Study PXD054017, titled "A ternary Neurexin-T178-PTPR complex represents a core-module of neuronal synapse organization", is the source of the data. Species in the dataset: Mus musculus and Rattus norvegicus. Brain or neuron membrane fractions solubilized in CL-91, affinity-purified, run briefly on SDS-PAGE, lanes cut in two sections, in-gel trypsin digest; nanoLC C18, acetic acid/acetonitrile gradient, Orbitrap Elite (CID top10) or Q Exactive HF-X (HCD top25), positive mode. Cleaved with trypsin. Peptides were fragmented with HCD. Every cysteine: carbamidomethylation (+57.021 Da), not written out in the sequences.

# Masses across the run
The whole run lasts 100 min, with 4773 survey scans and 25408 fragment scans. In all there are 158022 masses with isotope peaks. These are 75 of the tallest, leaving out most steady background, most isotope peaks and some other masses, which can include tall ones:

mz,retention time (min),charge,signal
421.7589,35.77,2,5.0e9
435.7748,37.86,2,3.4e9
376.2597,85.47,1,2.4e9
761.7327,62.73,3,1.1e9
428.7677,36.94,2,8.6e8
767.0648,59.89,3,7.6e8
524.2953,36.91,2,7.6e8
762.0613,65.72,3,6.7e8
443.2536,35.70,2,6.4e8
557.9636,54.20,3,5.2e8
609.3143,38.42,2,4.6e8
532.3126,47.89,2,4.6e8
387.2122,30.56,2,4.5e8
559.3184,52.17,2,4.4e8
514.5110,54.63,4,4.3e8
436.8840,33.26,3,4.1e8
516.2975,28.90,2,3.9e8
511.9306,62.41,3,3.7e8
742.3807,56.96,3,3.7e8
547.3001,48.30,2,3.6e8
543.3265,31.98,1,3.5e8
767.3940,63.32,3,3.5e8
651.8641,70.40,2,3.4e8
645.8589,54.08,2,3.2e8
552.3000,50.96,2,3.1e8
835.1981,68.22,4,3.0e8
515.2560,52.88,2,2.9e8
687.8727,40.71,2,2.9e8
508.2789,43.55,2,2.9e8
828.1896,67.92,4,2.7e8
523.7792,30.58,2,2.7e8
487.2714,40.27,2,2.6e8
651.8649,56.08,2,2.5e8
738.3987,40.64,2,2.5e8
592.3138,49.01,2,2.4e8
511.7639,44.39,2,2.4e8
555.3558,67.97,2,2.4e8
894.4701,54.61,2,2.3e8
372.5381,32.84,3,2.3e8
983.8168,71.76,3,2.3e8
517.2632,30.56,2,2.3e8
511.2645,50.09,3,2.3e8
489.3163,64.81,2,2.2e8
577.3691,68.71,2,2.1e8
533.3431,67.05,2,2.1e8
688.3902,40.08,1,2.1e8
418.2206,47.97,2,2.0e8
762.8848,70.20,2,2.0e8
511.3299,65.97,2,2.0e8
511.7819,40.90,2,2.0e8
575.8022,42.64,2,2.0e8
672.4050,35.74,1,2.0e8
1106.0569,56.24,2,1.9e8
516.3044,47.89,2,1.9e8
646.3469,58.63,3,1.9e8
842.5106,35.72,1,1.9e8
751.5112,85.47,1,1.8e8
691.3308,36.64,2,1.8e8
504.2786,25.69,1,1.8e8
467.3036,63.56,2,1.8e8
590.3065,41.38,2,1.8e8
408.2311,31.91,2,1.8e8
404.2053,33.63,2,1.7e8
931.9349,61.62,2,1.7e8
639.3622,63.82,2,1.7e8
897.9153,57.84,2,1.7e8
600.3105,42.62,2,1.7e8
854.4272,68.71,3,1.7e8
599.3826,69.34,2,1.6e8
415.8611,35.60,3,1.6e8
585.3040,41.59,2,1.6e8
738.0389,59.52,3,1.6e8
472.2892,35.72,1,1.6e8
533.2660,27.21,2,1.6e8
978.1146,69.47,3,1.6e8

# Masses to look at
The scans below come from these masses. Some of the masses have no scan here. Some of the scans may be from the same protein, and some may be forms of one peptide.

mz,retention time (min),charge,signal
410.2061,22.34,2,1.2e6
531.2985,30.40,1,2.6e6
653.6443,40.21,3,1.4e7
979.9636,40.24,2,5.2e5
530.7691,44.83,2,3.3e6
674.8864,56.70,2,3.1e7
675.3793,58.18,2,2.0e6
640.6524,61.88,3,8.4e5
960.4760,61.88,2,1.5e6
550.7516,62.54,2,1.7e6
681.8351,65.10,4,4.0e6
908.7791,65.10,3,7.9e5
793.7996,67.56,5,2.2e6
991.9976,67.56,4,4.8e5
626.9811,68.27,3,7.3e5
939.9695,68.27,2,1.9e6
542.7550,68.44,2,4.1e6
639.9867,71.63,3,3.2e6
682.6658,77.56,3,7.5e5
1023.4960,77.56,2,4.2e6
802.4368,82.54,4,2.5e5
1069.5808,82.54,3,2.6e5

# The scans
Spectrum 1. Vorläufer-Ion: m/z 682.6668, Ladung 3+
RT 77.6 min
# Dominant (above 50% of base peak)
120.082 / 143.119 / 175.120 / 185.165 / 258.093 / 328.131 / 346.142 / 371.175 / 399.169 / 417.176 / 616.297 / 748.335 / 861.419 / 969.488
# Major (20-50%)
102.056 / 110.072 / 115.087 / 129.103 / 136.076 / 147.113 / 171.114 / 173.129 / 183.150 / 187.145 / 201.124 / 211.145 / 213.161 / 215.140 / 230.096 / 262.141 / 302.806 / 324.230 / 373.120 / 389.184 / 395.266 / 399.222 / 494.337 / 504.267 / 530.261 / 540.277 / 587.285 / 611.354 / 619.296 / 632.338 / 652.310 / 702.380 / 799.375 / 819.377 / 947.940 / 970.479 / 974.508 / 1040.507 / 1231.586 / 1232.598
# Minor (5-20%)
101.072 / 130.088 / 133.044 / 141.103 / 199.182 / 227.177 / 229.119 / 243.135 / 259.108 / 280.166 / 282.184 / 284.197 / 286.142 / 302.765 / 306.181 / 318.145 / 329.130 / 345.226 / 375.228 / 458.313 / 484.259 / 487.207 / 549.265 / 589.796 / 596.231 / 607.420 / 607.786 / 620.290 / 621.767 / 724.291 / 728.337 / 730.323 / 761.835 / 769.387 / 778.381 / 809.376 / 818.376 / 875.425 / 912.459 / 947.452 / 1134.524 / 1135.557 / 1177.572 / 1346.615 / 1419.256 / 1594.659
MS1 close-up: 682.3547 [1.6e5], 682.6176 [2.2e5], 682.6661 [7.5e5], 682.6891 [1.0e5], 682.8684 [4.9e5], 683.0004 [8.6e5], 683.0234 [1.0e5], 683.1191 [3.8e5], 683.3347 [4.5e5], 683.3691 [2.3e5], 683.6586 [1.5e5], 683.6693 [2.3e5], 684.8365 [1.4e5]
Annotated peaks: immonium Q 101.072 | immonium E 102.056 | immonium F 120.082 | y1-18 129.103 | y1-17 130.088 | immonium C(cam) 133.044 | y1 147.113 | b2 259.108 | y2 262.141 | internal LGL 284.197 | internal GLD 286.142 | a3 318.145 | b3-18 328.131 | b3 346.142 | internal PCL 371.175 | internal DPC 373.120 | y3 375.228 | a4 389.184 | b4-18 399.169 | internal LGLD 399.222 | b4 417.176 | internal PCLL 484.259 | internal LEDE 487.207 | y4 504.267 | b5 530.261 | b6 587.285 | y10-17^2 607.786 | y10^2 616.297 | y5 619.296 | y6-18 730.323 | y6 748.335 | y7 861.419 | b9 912.459 | y8 974.508 | y9 1134.524 | y10 1231.586 | y10 M+1 1232.598 | y11 1346.615
Ranking:
1. [-17.0265]-QFSALGLDPCLLEDELDK - 99%
From: Sodium-dependent neutral amino acid transporter SLC6A17 (Slc6a17, P31662, Rattus norvegicus)

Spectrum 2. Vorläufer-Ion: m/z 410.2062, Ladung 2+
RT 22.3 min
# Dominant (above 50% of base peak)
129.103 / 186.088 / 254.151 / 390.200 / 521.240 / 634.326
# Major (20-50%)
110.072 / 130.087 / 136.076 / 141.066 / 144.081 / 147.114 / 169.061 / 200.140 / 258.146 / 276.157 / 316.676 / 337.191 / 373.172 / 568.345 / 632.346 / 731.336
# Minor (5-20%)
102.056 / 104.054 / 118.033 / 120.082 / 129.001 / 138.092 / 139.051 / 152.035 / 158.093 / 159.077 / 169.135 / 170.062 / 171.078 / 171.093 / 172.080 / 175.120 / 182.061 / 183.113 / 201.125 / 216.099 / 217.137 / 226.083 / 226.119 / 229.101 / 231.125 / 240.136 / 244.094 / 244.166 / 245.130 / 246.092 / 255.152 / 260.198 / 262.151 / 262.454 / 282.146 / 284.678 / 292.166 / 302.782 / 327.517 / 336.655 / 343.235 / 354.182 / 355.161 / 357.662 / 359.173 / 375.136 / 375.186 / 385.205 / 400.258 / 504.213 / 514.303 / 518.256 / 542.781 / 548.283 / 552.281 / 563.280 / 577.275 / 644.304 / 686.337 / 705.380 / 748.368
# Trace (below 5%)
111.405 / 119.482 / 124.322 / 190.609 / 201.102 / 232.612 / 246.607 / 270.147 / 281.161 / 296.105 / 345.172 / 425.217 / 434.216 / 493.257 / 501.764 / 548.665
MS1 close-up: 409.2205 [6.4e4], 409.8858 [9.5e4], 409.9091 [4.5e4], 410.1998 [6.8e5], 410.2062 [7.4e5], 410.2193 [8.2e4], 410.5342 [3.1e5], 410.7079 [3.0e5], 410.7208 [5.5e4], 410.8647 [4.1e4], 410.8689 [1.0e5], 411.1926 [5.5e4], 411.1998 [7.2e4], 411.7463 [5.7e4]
Annotated peaks: immonium E 102.056 | immonium M 104.054 | y1-18 129.103 | y1-17 130.087 | y1 147.114 | a2 158.093 | b2-17 169.061 | b2 186.088 | y2-18 258.146 | y2 276.157 | b3-18 281.161 | b3-17 282.146 | y3-17 373.172 | internal MNE 375.136 | y3 390.200 | y4-17 504.213 | y4 521.240 | y5 634.326 | y6-17 731.336 | y6 748.368
Ranking:
1. ANIMNEK - 99%
From: Sodium-dependent neutral amino acid transporter SLC6A17 (Slc6a17, P31662, Rattus norvegicus)

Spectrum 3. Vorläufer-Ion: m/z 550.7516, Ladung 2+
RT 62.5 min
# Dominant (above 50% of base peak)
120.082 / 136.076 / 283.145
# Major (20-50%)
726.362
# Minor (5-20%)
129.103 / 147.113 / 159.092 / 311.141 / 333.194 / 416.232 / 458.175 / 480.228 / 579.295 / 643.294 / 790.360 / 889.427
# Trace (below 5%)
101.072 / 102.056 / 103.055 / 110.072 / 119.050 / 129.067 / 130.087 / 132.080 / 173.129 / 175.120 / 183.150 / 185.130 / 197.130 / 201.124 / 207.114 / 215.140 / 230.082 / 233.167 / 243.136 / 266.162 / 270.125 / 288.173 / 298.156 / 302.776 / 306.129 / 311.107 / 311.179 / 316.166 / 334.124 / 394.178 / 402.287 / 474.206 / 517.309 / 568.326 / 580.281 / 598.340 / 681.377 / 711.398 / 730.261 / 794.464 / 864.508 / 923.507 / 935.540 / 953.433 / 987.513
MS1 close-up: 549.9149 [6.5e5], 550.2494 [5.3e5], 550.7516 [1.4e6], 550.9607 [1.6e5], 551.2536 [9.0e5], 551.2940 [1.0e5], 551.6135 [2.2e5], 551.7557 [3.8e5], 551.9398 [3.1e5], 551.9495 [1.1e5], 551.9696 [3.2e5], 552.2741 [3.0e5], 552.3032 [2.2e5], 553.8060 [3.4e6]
Annotated peaks: immonium F 120.082 | y1-18 129.103 | y1-17 130.087 | immonium Y 136.076 | y1 147.113 | immonium W 159.092 | a2 283.145 | internal M[+15.9949]W-28 306.129 | internal YM[+15.9949] 311.107 | b2 311.141 | y2-17 316.166 | y2 333.194 | internal M[+15.9949]W 334.124 | y3-64 416.232 | internal FYM[+15.9949] 458.175 | internal YFY 474.206 | y3 480.228 | y4-64 579.295 | y4 643.294 | y5-64 726.362 | y5 790.360 | y6-64 889.427 | y6 953.433
Ranking:
1. FYFYM[+15.9949]WK - 99%
From: Sodium-dependent neutral amino acid transporter SLC6A17 (Slc6a17, P31662, Rattus norvegicus)

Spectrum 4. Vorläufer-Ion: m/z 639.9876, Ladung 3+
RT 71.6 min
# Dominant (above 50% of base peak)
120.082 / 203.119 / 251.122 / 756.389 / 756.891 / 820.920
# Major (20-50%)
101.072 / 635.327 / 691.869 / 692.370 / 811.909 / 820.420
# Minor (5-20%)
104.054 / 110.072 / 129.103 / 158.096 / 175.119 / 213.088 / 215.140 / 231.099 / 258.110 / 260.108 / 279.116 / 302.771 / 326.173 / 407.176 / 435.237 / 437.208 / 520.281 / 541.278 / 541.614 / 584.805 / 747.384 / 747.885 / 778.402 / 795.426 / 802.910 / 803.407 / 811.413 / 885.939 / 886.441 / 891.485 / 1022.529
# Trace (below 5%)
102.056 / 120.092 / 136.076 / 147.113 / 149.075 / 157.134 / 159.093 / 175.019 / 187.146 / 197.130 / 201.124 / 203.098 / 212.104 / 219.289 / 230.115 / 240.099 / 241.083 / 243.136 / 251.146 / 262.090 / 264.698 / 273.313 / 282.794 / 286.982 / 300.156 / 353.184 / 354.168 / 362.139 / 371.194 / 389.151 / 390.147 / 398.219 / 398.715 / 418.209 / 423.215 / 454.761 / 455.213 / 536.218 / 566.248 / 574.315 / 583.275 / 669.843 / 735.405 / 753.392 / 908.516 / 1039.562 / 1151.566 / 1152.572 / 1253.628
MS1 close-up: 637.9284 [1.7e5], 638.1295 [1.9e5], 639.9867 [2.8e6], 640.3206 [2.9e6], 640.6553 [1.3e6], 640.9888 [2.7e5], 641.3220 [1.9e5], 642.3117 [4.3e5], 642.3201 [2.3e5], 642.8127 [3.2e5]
Annotated peaks: immonium Q 101.072 | immonium E 102.056 | immonium M 104.054 | immonium F 120.082 | immonium Y 136.076 | y1 175.119 | internal LT-28 187.146 | internal LT-18 197.130 | internal TE-18 213.088 | internal LT 215.140 | internal QE-28 230.115 | internal TE 231.099 | internal QE-18 240.099 | internal EL 243.136 | a2 251.122 | internal QE 258.110 | internal MQ 260.108 | b2 279.116 | internal QEL-18 353.184 | internal TEM 362.139 | internal QEL 371.194 | internal MQE 389.151 | b3-17 390.147 | y6^2 398.219 | b3 407.176 | y3-17 418.209 | y3 435.237 | y7^2 454.761 | y8^2 520.281 | b4 536.218 | y4-17 574.315 | y9^2 584.805 | y10^2 635.327 | y11^2 691.869 | y11^2 M+1 692.370 | y12-18^2 747.384 | y12-18^2 M+1 747.885 | y12^2 756.389 | y12^2 M+1 756.891 | y6-17 778.402 | y6 795.426 | y13-18^2 811.413 | y13-17^2 811.909 | y13^2 820.420 | y13^2 M+1 820.920 | y14^2 885.939 | y14^2 M+1 886.441 | y7-17 891.485 | y7 908.516 | y8-17 1022.529 | y8 1039.562 | y9-17 1151.566 | y9-17 M+1 1152.572
Ranking:
1. FMQELTEMLGFRPYR - 99%
From: Sodium-dependent neutral amino acid transporter SLC6A17 (Slc6a17, P31662, Rattus norvegicus)

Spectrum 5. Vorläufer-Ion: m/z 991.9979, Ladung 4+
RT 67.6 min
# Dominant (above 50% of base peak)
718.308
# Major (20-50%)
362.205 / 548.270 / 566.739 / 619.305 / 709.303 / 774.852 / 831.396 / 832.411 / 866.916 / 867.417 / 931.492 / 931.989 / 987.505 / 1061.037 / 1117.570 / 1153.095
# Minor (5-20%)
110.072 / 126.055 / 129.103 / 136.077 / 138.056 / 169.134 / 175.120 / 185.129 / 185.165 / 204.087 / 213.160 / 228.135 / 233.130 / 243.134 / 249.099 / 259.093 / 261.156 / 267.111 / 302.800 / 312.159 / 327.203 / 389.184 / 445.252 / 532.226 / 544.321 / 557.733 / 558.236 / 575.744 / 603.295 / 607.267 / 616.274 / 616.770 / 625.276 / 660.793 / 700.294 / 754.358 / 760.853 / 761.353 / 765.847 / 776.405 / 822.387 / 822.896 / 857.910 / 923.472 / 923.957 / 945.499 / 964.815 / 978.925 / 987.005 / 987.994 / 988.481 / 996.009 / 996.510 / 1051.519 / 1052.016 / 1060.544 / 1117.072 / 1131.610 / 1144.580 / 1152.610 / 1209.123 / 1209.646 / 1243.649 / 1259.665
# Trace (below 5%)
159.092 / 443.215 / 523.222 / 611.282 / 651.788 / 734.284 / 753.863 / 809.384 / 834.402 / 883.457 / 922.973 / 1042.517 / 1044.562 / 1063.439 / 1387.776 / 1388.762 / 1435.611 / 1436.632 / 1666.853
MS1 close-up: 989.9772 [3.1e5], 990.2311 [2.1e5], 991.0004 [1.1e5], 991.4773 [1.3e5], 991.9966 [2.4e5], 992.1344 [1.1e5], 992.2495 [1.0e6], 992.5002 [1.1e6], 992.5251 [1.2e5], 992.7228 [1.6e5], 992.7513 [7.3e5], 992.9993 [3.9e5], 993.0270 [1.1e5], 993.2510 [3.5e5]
Annotated peaks: immonium H 110.072 | y1-18 129.103 | immonium Y 136.077 | internal LA 185.129 | internal VL-28 185.165 | internal VL 213.160 | internal LN 228.135 | internal LE 243.134 | b2-18 249.099 | internal EE 259.093 | y3 261.156 | b2 267.111 | internal VLN 327.203 | y4 362.205 | internal ALEE 443.215 | b9-18^2 523.222 | b9^2 532.226 | y6 548.270 | b10-18^2 566.739 | b10^2 575.744 | b11-18^2 616.274 | b11-17^2 616.770 | y7 619.305 | b11^2 625.276 | b12-18^2 651.788 | b12^2 660.793 | b13-18^2 709.303 | b13^2 718.308 | b6 734.284 | b14-18^2 765.847 | b14^2 774.852 | b15-18^2 822.387 | b15^2 831.396 | y9 832.411 | b16-18^2 857.910 | b16^2 866.916 | b16^2 M+1 867.417 | y18-17^2 922.973 | y18^2 931.492 | y18^2 M+1 931.989 | y10 945.499 | y19-18^2 987.005 | p-18^4 987.505 | y19^2 996.009 | y19^2 M+1 996.510 | y11 1044.562 | y20-18^2 1051.519 | y20-17^2 1052.016 | y20^2 1060.544 | y20^2 M+1 1061.037 | b9 1063.439 | y21^2 1117.072 | y12 1131.610 | y22^2 1152.610 | y23^2 1209.123 | y13 1259.665 | y14 1387.776 | b13 1435.611
Ranking:
1. EHSNEHVTESVADLLALEEPVDYKQSVLNVAGETGGK - 99%
From: Sodium-dependent neutral amino acid transporter SLC6A17 (Slc6a17, P31662, Rattus norvegicus)

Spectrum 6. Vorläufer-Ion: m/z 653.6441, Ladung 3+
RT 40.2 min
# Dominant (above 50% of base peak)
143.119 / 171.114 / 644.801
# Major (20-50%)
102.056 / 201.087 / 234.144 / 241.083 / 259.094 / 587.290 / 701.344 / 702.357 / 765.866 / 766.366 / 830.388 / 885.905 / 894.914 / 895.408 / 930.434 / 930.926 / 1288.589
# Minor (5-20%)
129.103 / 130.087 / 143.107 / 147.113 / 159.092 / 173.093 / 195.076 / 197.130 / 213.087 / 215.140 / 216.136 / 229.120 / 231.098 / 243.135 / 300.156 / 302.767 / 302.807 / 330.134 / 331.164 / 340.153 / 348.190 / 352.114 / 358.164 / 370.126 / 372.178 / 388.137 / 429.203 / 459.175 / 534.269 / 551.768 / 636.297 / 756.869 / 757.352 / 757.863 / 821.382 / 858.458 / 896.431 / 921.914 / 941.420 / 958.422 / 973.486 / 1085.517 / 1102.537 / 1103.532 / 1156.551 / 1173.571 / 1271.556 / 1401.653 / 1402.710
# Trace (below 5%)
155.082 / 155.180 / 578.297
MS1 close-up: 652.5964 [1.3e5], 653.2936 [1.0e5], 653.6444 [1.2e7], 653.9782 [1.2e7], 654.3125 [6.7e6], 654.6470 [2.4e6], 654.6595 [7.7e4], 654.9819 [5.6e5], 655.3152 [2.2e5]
Annotated peaks: immonium E 102.056 | y1-18 129.103 | y1-17 130.087 | a2 143.119 | y1 147.113 | immonium W 159.092 | b2 171.114 | internal AE-28 173.093 | internal AE 201.087 | internal EL-28 215.140 | y2-18 216.136 | internal LD 229.120 | internal EE-28 231.098 | y2 234.144 | internal EE-18 241.083 | internal EL 243.135 | internal EE 259.094 | b3 300.156 | y3-17 331.164 | internal ELD-18 340.153 | y3 348.190 | internal ELD 358.164 | internal EEE-18 370.126 | internal EEL 372.178 | internal EEE 388.137 | b4 429.203 | internal AEEE 459.175 | y4 534.269 | y9^2 551.768 | y10^2 587.290 | y11-17^2 636.297 | y11^2 644.801 | y12^2 701.344 | y6 702.357 | y13-18^2 756.869 | y13-17^2 757.352 | y13^2 765.866 | y13^2 M+1 766.366 | y14-18^2 821.382 | y14^2 830.388 | y7 858.458 | y15-18^2 885.905 | y15^2 894.914 | y15^2 M+1 895.408 | y16-17^2 921.914 | y16^2 930.434 | y8 973.486 | y9-17 1085.517 | y9 1102.537 | y9 M+1 1103.532 | y10-17 1156.551 | y10 1173.571 | y11-17 1271.556 | y11 1288.589
Ranking:
1. VAEEELDAEDRPAWNSK - 99%
From: Sodium-dependent neutral amino acid transporter SLC6A17 (Slc6a17, P31662, Rattus norvegicus)

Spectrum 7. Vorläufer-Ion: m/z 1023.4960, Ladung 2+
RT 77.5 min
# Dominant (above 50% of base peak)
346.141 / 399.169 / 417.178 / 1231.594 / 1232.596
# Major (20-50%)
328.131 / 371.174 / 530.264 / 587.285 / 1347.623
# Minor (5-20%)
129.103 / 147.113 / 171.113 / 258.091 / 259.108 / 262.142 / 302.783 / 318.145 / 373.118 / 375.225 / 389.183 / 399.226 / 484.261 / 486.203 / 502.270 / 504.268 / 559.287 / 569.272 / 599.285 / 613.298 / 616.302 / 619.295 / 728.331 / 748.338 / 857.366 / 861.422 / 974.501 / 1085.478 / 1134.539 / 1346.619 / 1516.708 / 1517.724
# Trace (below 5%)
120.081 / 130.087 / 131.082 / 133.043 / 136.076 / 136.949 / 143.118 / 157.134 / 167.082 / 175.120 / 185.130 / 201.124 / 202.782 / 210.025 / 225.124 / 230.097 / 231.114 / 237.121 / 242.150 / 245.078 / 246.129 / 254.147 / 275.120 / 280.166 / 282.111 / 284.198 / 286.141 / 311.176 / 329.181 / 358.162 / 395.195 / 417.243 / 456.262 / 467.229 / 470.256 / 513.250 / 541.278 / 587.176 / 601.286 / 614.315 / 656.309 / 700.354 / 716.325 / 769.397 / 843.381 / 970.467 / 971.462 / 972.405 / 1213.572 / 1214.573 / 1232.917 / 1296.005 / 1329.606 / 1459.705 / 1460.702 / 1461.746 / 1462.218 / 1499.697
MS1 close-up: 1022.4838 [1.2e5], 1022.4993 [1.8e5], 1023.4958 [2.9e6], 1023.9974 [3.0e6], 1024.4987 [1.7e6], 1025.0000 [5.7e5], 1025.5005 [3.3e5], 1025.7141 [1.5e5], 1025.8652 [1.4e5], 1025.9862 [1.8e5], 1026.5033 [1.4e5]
Same neutral mass as scan 1, in a different charge state and at about the same time. Recurring here: that scan's y5, y6, y7, y8, y9, y10, y10^2 and y11.
Annotated peaks: immonium F 120.081 | y1-18 129.103 | y1-17 130.087 | immonium C(cam) 133.043 | internal LG-28 143.118 | y1 147.113 | internal AL-28 157.134 | internal LG 171.113 | internal AL 185.130 | internal PC-28 230.097 | a2 231.114 | internal ALG 242.150 | internal ED 245.078 | internal PC 258.091 | b2 259.108 | y2 262.142 | internal LGL 284.198 | internal GLD 286.141 | a3 318.145 | b3-18 328.131 | internal SALG 329.181 | b3 346.141 | internal LED 358.162 | internal PCL 371.174 | internal DPC 373.118 | y3 375.225 | a4 389.183 | b4-18 399.169 | internal LGLD 399.226 | b4 417.178 | internal PCLL 484.261 | internal LDPC 486.203 | a5 502.270 | y4 504.268 | b5 530.264 | a6 559.287 | b6-18 569.272 | b6 587.285 | y5-18 601.286 | y10^2 616.302 | y5 619.295 | internal PCLLED 728.331 | y6 748.338 | y7 861.422 | y8 974.501 | y9 1134.539 | y10-18 1213.572 | y10-17 1214.573 | y10 1231.594 | y10 M+1 1232.596 | y11 1346.619 | y12 1459.705 | y13-17 1499.697
Ranking:
1. [-17.0265]-QFSALGLDPCLLEDELDK - 99%
From: Sodium-dependent neutral amino acid transporter SLC6A17 (Slc6a17, P31662, Rattus norvegicus)

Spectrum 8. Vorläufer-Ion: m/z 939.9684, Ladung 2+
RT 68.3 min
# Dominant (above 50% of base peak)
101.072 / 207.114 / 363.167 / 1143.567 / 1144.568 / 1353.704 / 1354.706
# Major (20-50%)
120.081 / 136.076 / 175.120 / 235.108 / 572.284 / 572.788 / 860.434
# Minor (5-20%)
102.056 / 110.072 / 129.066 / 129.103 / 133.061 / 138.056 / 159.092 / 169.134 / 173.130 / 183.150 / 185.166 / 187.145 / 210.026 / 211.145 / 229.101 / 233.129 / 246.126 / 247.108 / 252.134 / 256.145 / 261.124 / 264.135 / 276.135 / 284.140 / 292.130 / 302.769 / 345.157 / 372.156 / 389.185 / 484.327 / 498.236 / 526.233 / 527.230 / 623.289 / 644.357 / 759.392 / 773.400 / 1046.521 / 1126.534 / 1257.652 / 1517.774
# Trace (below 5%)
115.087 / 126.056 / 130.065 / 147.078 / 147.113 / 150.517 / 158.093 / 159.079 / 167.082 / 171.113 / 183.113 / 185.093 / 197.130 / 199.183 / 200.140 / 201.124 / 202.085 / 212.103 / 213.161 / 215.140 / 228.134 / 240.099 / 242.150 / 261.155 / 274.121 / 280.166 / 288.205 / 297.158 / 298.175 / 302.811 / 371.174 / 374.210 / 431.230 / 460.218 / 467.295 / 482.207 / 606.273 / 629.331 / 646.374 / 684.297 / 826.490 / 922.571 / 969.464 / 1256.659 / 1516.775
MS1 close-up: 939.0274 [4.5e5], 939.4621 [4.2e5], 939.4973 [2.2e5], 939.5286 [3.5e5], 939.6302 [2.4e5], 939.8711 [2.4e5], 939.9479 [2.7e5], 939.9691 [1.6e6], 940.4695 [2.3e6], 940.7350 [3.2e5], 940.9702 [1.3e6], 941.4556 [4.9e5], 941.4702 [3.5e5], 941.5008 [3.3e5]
Annotated peaks: immonium Q 101.072 | immonium E 102.056 | immonium F 120.081 | immonium Y 136.076 | y1-17 158.093 | immonium W 159.092 | internal PV-28 169.134 | y1 175.120 | internal PL-28 183.150 | internal VI-28 185.166 | internal PV 197.130 | a2 207.114 | internal PL 211.145 | internal VI 213.161 | internal YP-28 233.129 | b2 235.108 | internal WS-28 246.126 | internal PW-28 256.145 | internal YP 261.124 | internal QY-28 264.135 | internal WS 274.121 | internal FQ 276.135 | internal PW 284.140 | y2 288.205 | internal QY 292.130 | b3-18 345.157 | b3 363.167 | internal PWS 371.174 | internal YPL 374.210 | internal QYP 389.185 | y4-17 467.295 | y4 484.327 | a4 498.236 | b4 526.233 | y9^2 572.284 | y9^2 M+1 572.788 | b5 623.289 | y5 644.357 | y6 773.400 | y7 860.434 | y8 1046.521 | y9-17 1126.534 | y9 1143.567 | y9 M+1 1144.568 | y10 1256.659 | y11 1353.704 | y12 1516.775
Ranking:
1. SFQYPLPWSECPVIR - 99%
From: Sodium-dependent neutral amino acid transporter SLC6A17 (Slc6a17, P31662, Rattus norvegicus)

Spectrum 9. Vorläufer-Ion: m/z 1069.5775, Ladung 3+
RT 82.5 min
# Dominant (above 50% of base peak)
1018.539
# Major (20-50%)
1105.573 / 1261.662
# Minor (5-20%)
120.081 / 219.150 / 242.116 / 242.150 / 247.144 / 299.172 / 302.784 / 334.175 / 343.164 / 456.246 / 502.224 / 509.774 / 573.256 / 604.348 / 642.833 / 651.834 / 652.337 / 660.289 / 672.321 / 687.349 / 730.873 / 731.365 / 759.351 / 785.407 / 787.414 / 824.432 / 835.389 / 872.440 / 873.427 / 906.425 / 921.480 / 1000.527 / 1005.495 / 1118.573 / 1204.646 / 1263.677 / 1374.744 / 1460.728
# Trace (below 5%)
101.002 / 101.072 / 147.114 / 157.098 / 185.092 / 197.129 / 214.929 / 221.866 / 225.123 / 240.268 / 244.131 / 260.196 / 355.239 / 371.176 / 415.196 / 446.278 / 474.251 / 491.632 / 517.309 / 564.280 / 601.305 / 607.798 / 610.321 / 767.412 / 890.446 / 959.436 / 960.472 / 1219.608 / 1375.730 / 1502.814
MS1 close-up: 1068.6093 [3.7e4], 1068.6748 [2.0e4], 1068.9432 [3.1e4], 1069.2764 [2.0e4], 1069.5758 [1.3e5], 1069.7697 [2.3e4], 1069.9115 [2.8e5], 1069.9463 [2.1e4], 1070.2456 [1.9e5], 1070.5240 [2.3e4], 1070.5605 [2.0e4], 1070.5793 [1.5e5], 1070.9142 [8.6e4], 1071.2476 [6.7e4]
Annotated peaks: immonium Q 101.072 | immonium F 120.081 | y1 147.114 | internal GV 157.098 | internal SP 185.092 | a2 219.150 | internal IQ 242.150 | internal GVS 244.131 | b2 247.144 | y2 260.196 | internal QLG 299.172 | b3 334.175 | internal PLC 371.176 | internal PPGY 415.196 | y3 446.278 | y9^2 509.774 | y4 517.309 | internal PLCMA 573.256 | y5 604.348 | internal PLCMAV 672.321 | y6 767.412 | y7 824.432 | b7 835.389 | b8 906.425 | y8 921.480 | y9-18 1000.527 | b9 1005.495 | y9 1018.539 | y10 1105.573 | b10 1118.573 | y11 1204.646 | y12 1261.662 | y13 1374.744 | b14-18 1460.728 | y14 1502.814
Ranking:
1. FVSPLCMAVLTTASIIQLGVSPPGYSAWIK - 99%
From: Sodium-dependent neutral amino acid transporter SLC6A17 (Slc6a17, P31662, Rattus norvegicus)

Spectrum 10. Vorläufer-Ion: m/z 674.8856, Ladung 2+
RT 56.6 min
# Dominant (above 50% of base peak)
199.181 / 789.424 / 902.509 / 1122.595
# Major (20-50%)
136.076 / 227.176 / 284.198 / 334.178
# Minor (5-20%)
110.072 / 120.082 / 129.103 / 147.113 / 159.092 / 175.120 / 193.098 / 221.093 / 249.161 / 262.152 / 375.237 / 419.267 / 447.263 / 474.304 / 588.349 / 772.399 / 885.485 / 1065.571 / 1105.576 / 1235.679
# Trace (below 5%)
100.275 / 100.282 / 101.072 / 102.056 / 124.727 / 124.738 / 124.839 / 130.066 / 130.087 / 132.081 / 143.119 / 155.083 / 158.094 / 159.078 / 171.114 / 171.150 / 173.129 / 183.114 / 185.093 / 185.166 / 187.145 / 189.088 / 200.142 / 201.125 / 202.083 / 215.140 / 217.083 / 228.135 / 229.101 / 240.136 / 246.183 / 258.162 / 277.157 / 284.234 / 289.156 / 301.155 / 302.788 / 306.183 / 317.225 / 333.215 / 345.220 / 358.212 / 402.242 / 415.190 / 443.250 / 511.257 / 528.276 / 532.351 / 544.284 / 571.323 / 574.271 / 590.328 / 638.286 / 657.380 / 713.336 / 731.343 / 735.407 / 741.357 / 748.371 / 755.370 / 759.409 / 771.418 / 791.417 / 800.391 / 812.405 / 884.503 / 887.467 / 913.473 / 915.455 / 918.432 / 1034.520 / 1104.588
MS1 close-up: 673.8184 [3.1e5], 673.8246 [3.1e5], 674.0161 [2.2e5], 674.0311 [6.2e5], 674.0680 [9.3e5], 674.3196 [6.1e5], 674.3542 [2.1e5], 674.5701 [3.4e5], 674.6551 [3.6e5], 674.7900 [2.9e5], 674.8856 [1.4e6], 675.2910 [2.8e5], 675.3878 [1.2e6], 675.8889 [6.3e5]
Annotated peaks: immonium Y 136.076 | internal LG-28 143.119 | y1-17 158.094 | internal LG 171.114 | internal LS-28 173.129 | y1 175.120 | internal LS-18 183.114 | internal GY-28 193.098 | a2 199.181 | internal LN-28 200.142 | internal LS 201.125 | internal NS 202.083 | internal GY 221.093 | b2 227.176 | internal LN 228.135 | internal YL-28 249.161 | y2 262.152 | internal YL 277.157 | b3 284.198 | internal LGY 334.178 | y3-17 358.212 | y3 375.237 | a4 419.267 | b4 447.263 | y4 474.304 | y5-17 571.323 | y5 588.349 | y7-18 771.418 | y7-17 772.399 | y7 789.424 | y8-18 884.503 | y8-17 885.485 | y8 902.509 | y9 1065.571 | y10-18 1104.588 | y10-17 1105.576 | y10 1122.595 | y11 1235.679
Ranking:
1. ILGYLNSNVLSR - 99%
From: Sodium-dependent neutral amino acid transporter SLC6A17 (Slc6a17, P31662, Rattus norvegicus)

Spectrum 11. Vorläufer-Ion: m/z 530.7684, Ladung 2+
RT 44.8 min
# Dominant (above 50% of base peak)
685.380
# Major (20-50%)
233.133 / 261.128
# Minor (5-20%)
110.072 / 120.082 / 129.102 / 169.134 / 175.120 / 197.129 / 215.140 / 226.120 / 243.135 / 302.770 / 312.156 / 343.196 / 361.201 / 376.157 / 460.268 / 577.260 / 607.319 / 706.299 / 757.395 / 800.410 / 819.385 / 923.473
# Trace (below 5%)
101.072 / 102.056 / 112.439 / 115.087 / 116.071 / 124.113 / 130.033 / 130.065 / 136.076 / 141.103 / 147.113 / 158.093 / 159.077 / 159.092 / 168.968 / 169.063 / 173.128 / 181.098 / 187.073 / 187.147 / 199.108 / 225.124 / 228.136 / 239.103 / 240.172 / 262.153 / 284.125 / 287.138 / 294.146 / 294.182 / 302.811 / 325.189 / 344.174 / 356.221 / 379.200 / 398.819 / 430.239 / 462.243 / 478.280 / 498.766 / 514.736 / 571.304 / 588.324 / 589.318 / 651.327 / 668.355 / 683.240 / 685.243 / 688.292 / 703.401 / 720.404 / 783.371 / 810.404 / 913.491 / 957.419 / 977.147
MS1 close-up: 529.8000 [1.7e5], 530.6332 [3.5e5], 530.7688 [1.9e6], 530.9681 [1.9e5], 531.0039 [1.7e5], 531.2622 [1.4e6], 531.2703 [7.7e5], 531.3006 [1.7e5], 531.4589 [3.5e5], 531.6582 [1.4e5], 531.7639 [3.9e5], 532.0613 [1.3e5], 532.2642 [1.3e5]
Annotated peaks: immonium Q 101.072 | y1-17 158.093 | immonium W 159.092 | y1 175.120 | b2-64 197.129 | internal PQ 226.120 | internal QV 228.136 | a2 233.133 | b2 261.128 | b3-64 312.156 | internal PQV 325.189 | y5^2 343.196 | y2-17 344.174 | y2 361.201 | b3 376.157 | y3 460.268 | p-64^2 498.766 | y4-17 571.304 | y4 588.324 | y5-17 668.355 | y5 685.380 | y6 800.410 | y7 913.491
Ranking:
1. M[+15.9949]LDPQVWR - 99%
From: Sodium-dependent neutral amino acid transporter SLC6A17 (Slc6a17, P31662, Rattus norvegicus)
Probable second peptide in the scan: ELLEGEESR, charge 2, m/z 531.26; its peaks: b2 243.135 | y2 262.153 | b3 356.221 | y5 577.260 | y6 706.299 | y7 819.385

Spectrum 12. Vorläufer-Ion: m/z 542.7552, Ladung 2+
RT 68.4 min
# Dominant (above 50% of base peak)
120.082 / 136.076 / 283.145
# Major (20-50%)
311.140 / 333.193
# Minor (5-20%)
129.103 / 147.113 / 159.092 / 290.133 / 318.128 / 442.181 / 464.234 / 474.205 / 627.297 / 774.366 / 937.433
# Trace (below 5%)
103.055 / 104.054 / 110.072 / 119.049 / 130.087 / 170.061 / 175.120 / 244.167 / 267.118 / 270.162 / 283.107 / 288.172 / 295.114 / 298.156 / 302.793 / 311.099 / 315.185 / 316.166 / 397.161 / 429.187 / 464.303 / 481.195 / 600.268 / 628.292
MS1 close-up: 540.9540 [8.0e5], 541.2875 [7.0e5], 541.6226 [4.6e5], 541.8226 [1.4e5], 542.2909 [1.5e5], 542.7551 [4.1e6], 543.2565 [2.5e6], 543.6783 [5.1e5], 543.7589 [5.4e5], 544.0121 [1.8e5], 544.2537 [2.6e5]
Against scan 3, this peptide measures about 15.99 Da lighter. Recurring here: scan 3's b2, y1 and y2. Moved by the same mass: scan 3's y3 to 464.234, y4 to 627.297, y5 to 774.366, y6 to 937.433.
Annotated peaks: immonium M 104.054 | immonium F 120.082 | y1-18 129.103 | y1-17 130.087 | immonium Y 136.076 | y1 147.113 | immonium W 159.092 | internal YM-28 267.118 | a2 283.145 | internal MW-28 290.133 | internal YM 295.114 | b2 311.140 | y2-18 315.185 | y2-17 316.166 | internal MW 318.128 | y2 333.193 | internal FYM 442.181 | y3 464.234 | internal YFY 474.205 | internal YMW 481.195 | y4 627.297 | y5 774.366 | y6 937.433
Ranking:
1. FYFYMWK - 99%
From: Sodium-dependent neutral amino acid transporter SLC6A17 (Slc6a17, P31662, Rattus norvegicus)

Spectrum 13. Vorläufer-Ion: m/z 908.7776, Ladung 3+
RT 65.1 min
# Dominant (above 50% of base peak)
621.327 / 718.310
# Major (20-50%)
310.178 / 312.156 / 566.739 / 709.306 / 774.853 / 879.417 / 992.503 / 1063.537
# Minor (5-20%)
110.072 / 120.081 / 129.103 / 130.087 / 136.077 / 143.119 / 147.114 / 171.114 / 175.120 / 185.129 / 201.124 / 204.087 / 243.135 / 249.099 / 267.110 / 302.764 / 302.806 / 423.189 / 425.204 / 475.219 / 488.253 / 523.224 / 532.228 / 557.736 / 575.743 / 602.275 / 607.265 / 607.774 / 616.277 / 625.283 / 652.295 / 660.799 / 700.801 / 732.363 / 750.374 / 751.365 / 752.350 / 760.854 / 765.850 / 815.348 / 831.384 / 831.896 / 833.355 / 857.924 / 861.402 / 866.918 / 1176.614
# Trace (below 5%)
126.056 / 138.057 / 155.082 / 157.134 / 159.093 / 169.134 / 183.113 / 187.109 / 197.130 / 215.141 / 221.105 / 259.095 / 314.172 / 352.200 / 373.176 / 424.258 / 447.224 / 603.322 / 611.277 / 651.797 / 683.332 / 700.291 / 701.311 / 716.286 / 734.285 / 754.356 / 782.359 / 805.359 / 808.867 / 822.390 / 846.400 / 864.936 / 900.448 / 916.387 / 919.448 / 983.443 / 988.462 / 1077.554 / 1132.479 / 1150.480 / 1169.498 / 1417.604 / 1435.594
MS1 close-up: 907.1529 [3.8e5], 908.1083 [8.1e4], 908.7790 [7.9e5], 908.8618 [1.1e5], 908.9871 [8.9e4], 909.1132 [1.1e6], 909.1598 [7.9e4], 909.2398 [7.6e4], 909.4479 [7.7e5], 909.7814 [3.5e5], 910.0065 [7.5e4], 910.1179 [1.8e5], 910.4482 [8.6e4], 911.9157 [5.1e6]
Compared with scan 5, this peptide measures about 1240.65 Da lighter. Shared peaks include scan 5's b10^2, b11^2, b12^2, b13, b13^2, b14^2, b15^2 and b16^2.
Annotated peaks: immonium H 110.072 | y1-18 129.103 | y1-17 130.087 | immonium Y 136.077 | internal VA-28 143.119 | y1 147.114 | internal LA-28 157.134 | internal PV-28 169.134 | internal VA 171.114 | internal VT-18 183.113 | internal LA 185.129 | internal SV 187.109 | internal PV 197.130 | internal VT 201.124 | internal LE-28 215.141 | internal LE 243.135 | b2-18 249.099 | internal EE 259.095 | b2 267.110 | y2 310.178 | internal PVD 312.156 | internal ALE 314.172 | internal SVAD 373.176 | y3 425.204 | internal PVDY 475.219 | b9-18^2 523.224 | b9^2 532.228 | b10-18^2 566.739 | b10^2 575.743 | y5-18 603.322 | b11-18^2 616.277 | y5 621.327 | b11^2 625.283 | b12-18^2 651.797 | b12^2 660.799 | b13-18^2 709.306 | b6-18 716.286 | b13^2 718.310 | y6-18 732.363 | b6 734.285 | y6 750.374 | b14-18^2 765.850 | b14^2 774.853 | a7 805.359 | b7-18 815.348 | b15-18^2 822.390 | b15^2 831.384 | b7 833.355 | y7-18 861.402 | b16^2 866.918 | y7 879.417 | b8-18 916.387 | y8 992.503 | y9 1063.537 | b10-18 1132.479 | b10 1150.480 | y10 1176.614 | b13-18 1417.604 | b13 1435.594
Ranking:
1. EHSNEHVTESVADLLALEEPVDYK - 99%
From: Sodium-dependent neutral amino acid transporter SLC6A17 (Slc6a17, P31662, Rattus norvegicus)

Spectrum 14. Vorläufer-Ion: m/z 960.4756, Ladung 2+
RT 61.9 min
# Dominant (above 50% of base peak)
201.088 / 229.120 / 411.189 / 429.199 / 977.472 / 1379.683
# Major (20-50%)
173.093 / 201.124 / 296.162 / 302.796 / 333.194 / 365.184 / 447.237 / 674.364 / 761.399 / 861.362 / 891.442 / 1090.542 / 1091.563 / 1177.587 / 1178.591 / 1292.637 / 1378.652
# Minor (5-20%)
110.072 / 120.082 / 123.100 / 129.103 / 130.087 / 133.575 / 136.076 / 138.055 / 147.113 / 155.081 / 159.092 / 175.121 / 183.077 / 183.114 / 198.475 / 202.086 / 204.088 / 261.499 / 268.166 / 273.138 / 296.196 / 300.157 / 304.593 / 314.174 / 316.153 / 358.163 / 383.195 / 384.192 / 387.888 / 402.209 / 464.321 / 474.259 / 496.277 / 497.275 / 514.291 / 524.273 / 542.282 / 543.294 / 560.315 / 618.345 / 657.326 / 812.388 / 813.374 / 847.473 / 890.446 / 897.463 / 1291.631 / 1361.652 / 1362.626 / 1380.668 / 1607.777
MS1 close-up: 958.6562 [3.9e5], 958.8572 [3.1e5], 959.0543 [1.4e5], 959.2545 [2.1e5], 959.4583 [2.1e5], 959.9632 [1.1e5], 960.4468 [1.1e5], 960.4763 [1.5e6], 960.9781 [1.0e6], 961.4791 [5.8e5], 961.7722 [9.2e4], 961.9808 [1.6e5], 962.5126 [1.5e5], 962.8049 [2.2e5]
Annotated peaks: y1-18 129.103 | y1-17 130.087 | y1 147.113 | immonium W 159.092 | a2 173.093 | b2-18 183.077 | internal IS-18 183.114 | b2 201.088 | internal IS 201.124 | internal LD 229.120 | b3-18 296.162 | internal ALD 300.157 | b3 314.174 | internal DIS 316.153 | y2 333.194 | b4-18 411.189 | b4 429.199 | y3 447.237 | a5 514.291 | b5-18 524.273 | b5 542.282 | y4-17 543.294 | y4 560.315 | y6-17 657.326 | y6 674.364 | y7 761.399 | b8-18 812.388 | b8-17 813.374 | y8 890.446 | y9 977.472 | y10 1090.542 | y11 1177.587 | y11 M+1 1178.591 | y12 1291.631 | y13-17 1361.652 | y13 1378.652
Ranking:
1. EALDISNSISESGGLNWK - 99%
From: Sodium-dependent neutral amino acid transporter SLC6A17 (Slc6a17, P31662, Rattus norvegicus)

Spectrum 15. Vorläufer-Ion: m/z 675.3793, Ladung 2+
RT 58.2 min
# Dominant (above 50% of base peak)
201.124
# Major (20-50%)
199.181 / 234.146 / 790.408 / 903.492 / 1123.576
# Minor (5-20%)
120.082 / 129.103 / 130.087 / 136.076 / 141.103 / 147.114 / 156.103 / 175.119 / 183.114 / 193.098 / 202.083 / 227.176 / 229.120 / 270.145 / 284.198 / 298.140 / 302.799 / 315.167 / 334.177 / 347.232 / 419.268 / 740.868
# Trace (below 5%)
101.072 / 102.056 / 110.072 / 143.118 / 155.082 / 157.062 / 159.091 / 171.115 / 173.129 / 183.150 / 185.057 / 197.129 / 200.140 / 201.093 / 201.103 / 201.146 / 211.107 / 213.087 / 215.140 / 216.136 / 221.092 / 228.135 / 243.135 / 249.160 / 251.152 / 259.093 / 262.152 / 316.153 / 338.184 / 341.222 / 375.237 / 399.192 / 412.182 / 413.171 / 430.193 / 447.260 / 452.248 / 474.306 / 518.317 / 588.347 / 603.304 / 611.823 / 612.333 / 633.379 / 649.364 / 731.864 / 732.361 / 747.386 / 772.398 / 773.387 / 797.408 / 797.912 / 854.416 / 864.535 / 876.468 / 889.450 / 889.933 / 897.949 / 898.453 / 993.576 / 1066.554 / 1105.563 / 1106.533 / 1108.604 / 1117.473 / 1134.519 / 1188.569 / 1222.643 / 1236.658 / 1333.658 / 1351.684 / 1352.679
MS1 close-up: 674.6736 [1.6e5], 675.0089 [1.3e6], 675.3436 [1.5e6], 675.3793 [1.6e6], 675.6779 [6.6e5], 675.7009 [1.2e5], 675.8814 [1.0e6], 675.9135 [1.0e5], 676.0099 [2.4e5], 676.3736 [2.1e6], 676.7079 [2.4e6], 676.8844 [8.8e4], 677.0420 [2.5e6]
Relative to scan 10, the neutral mass is about 0.99 Da heavier. Shared peaks include scan 10's b2, b3, b4, y1, y2, y3, y4 and y5. Shifted by that mass: scan 10's y7 to 790.408, y8 to 903.492, y9 to 1066.554, y10 to 1123.576, y11 to 1236.658.
Annotated peaks: immonium Y 136.076 | y1 175.119 | a2 199.181 | b2 227.176 | y2 262.152 | b3 284.198 | internal LN[+0.9840]S-18 298.140 | internal LN[+0.9840]S 316.153 | internal LGY 334.177 | y3 375.237 | a4 419.268 | internal LN[+0.9840]SN 430.193 | b4 447.260 | y8^2 452.248 | y4 474.306 | y5 588.347 | y7-18 772.398 | y7-17 773.387 | y7 790.408 | y8 903.492 | y9 1066.554 | y10-18 1105.563 | y10 1123.576 | y11 1236.658
Ranking:
1. ILGYLN[+0.9840]SNVLSR - 90%
2. ILGYLNSN[+0.9840]VLSR - 5%
From: Sodium-dependent neutral amino acid transporter SLC6A17 (Slc6a17, P31662, Rattus norvegicus)

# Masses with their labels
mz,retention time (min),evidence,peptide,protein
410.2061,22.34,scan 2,ANIMNEK,Slc6a17
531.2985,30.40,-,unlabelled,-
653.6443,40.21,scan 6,VAEEELDAEDRPAWNSK,Slc6a17
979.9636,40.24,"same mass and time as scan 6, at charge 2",VAEEELDAEDRPAWNSK,Slc6a17
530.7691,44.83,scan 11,M[+15.9949]LDPQVWR,Slc6a17
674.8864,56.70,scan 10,ILGYLNSNVLSR,Slc6a17
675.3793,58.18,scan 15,ILGYLN[+0.9840]SNVLSR (site uncertain),Slc6a17
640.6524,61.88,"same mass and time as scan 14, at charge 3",EALDISNSISESGGLNWK,Slc6a17
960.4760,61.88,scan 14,EALDISNSISESGGLNWK,Slc6a17
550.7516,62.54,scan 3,FYFYM[+15.9949]WK,Slc6a17
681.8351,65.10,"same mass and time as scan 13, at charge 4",EHSNEHVTESVADLLALEEPVDYK,Slc6a17
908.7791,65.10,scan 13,EHSNEHVTESVADLLALEEPVDYK,Slc6a17
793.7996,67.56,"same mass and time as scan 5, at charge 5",EHSNEHVTESVADLLALEEPVDYKQSVLNVAGETGGK,Slc6a17
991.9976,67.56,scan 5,EHSNEHVTESVADLLALEEPVDYKQSVLNVAGETGGK,Slc6a17
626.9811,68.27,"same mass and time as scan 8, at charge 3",SFQYPLPWSECPVIR,Slc6a17
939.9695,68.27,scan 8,SFQYPLPWSECPVIR,Slc6a17
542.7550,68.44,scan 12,FYFYMWK,Slc6a17
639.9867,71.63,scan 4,FMQELTEMLGFRPYR,Slc6a17
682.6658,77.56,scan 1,[-17.0265]-QFSALGLDPCLLEDELDK,Slc6a17
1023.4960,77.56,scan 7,[-17.0265]-QFSALGLDPCLLEDELDK,Slc6a17
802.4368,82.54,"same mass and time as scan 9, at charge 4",FVSPLCMAVLTTASIIQLGVSPPGYSAWIK,Slc6a17
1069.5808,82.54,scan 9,FVSPLCMAVLTTASIIQLGVSPPGYSAWIK,Slc6a17

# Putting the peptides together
- Scans 1, 2, 3, 4, 5, 6, 7, 8, 9, 10, 11, 12, 13, 14 and 15: 12 peptides of Sodium-dependent neutral amino acid transporter SLC6A17 (Slc6a17, P31662, Rattus norvegicus). These scans cover residues 11-47, 50-66, 171-185, 209-226, 292-299, 359-365, 374-385, 416-433 and 552-603 of its 727 residues.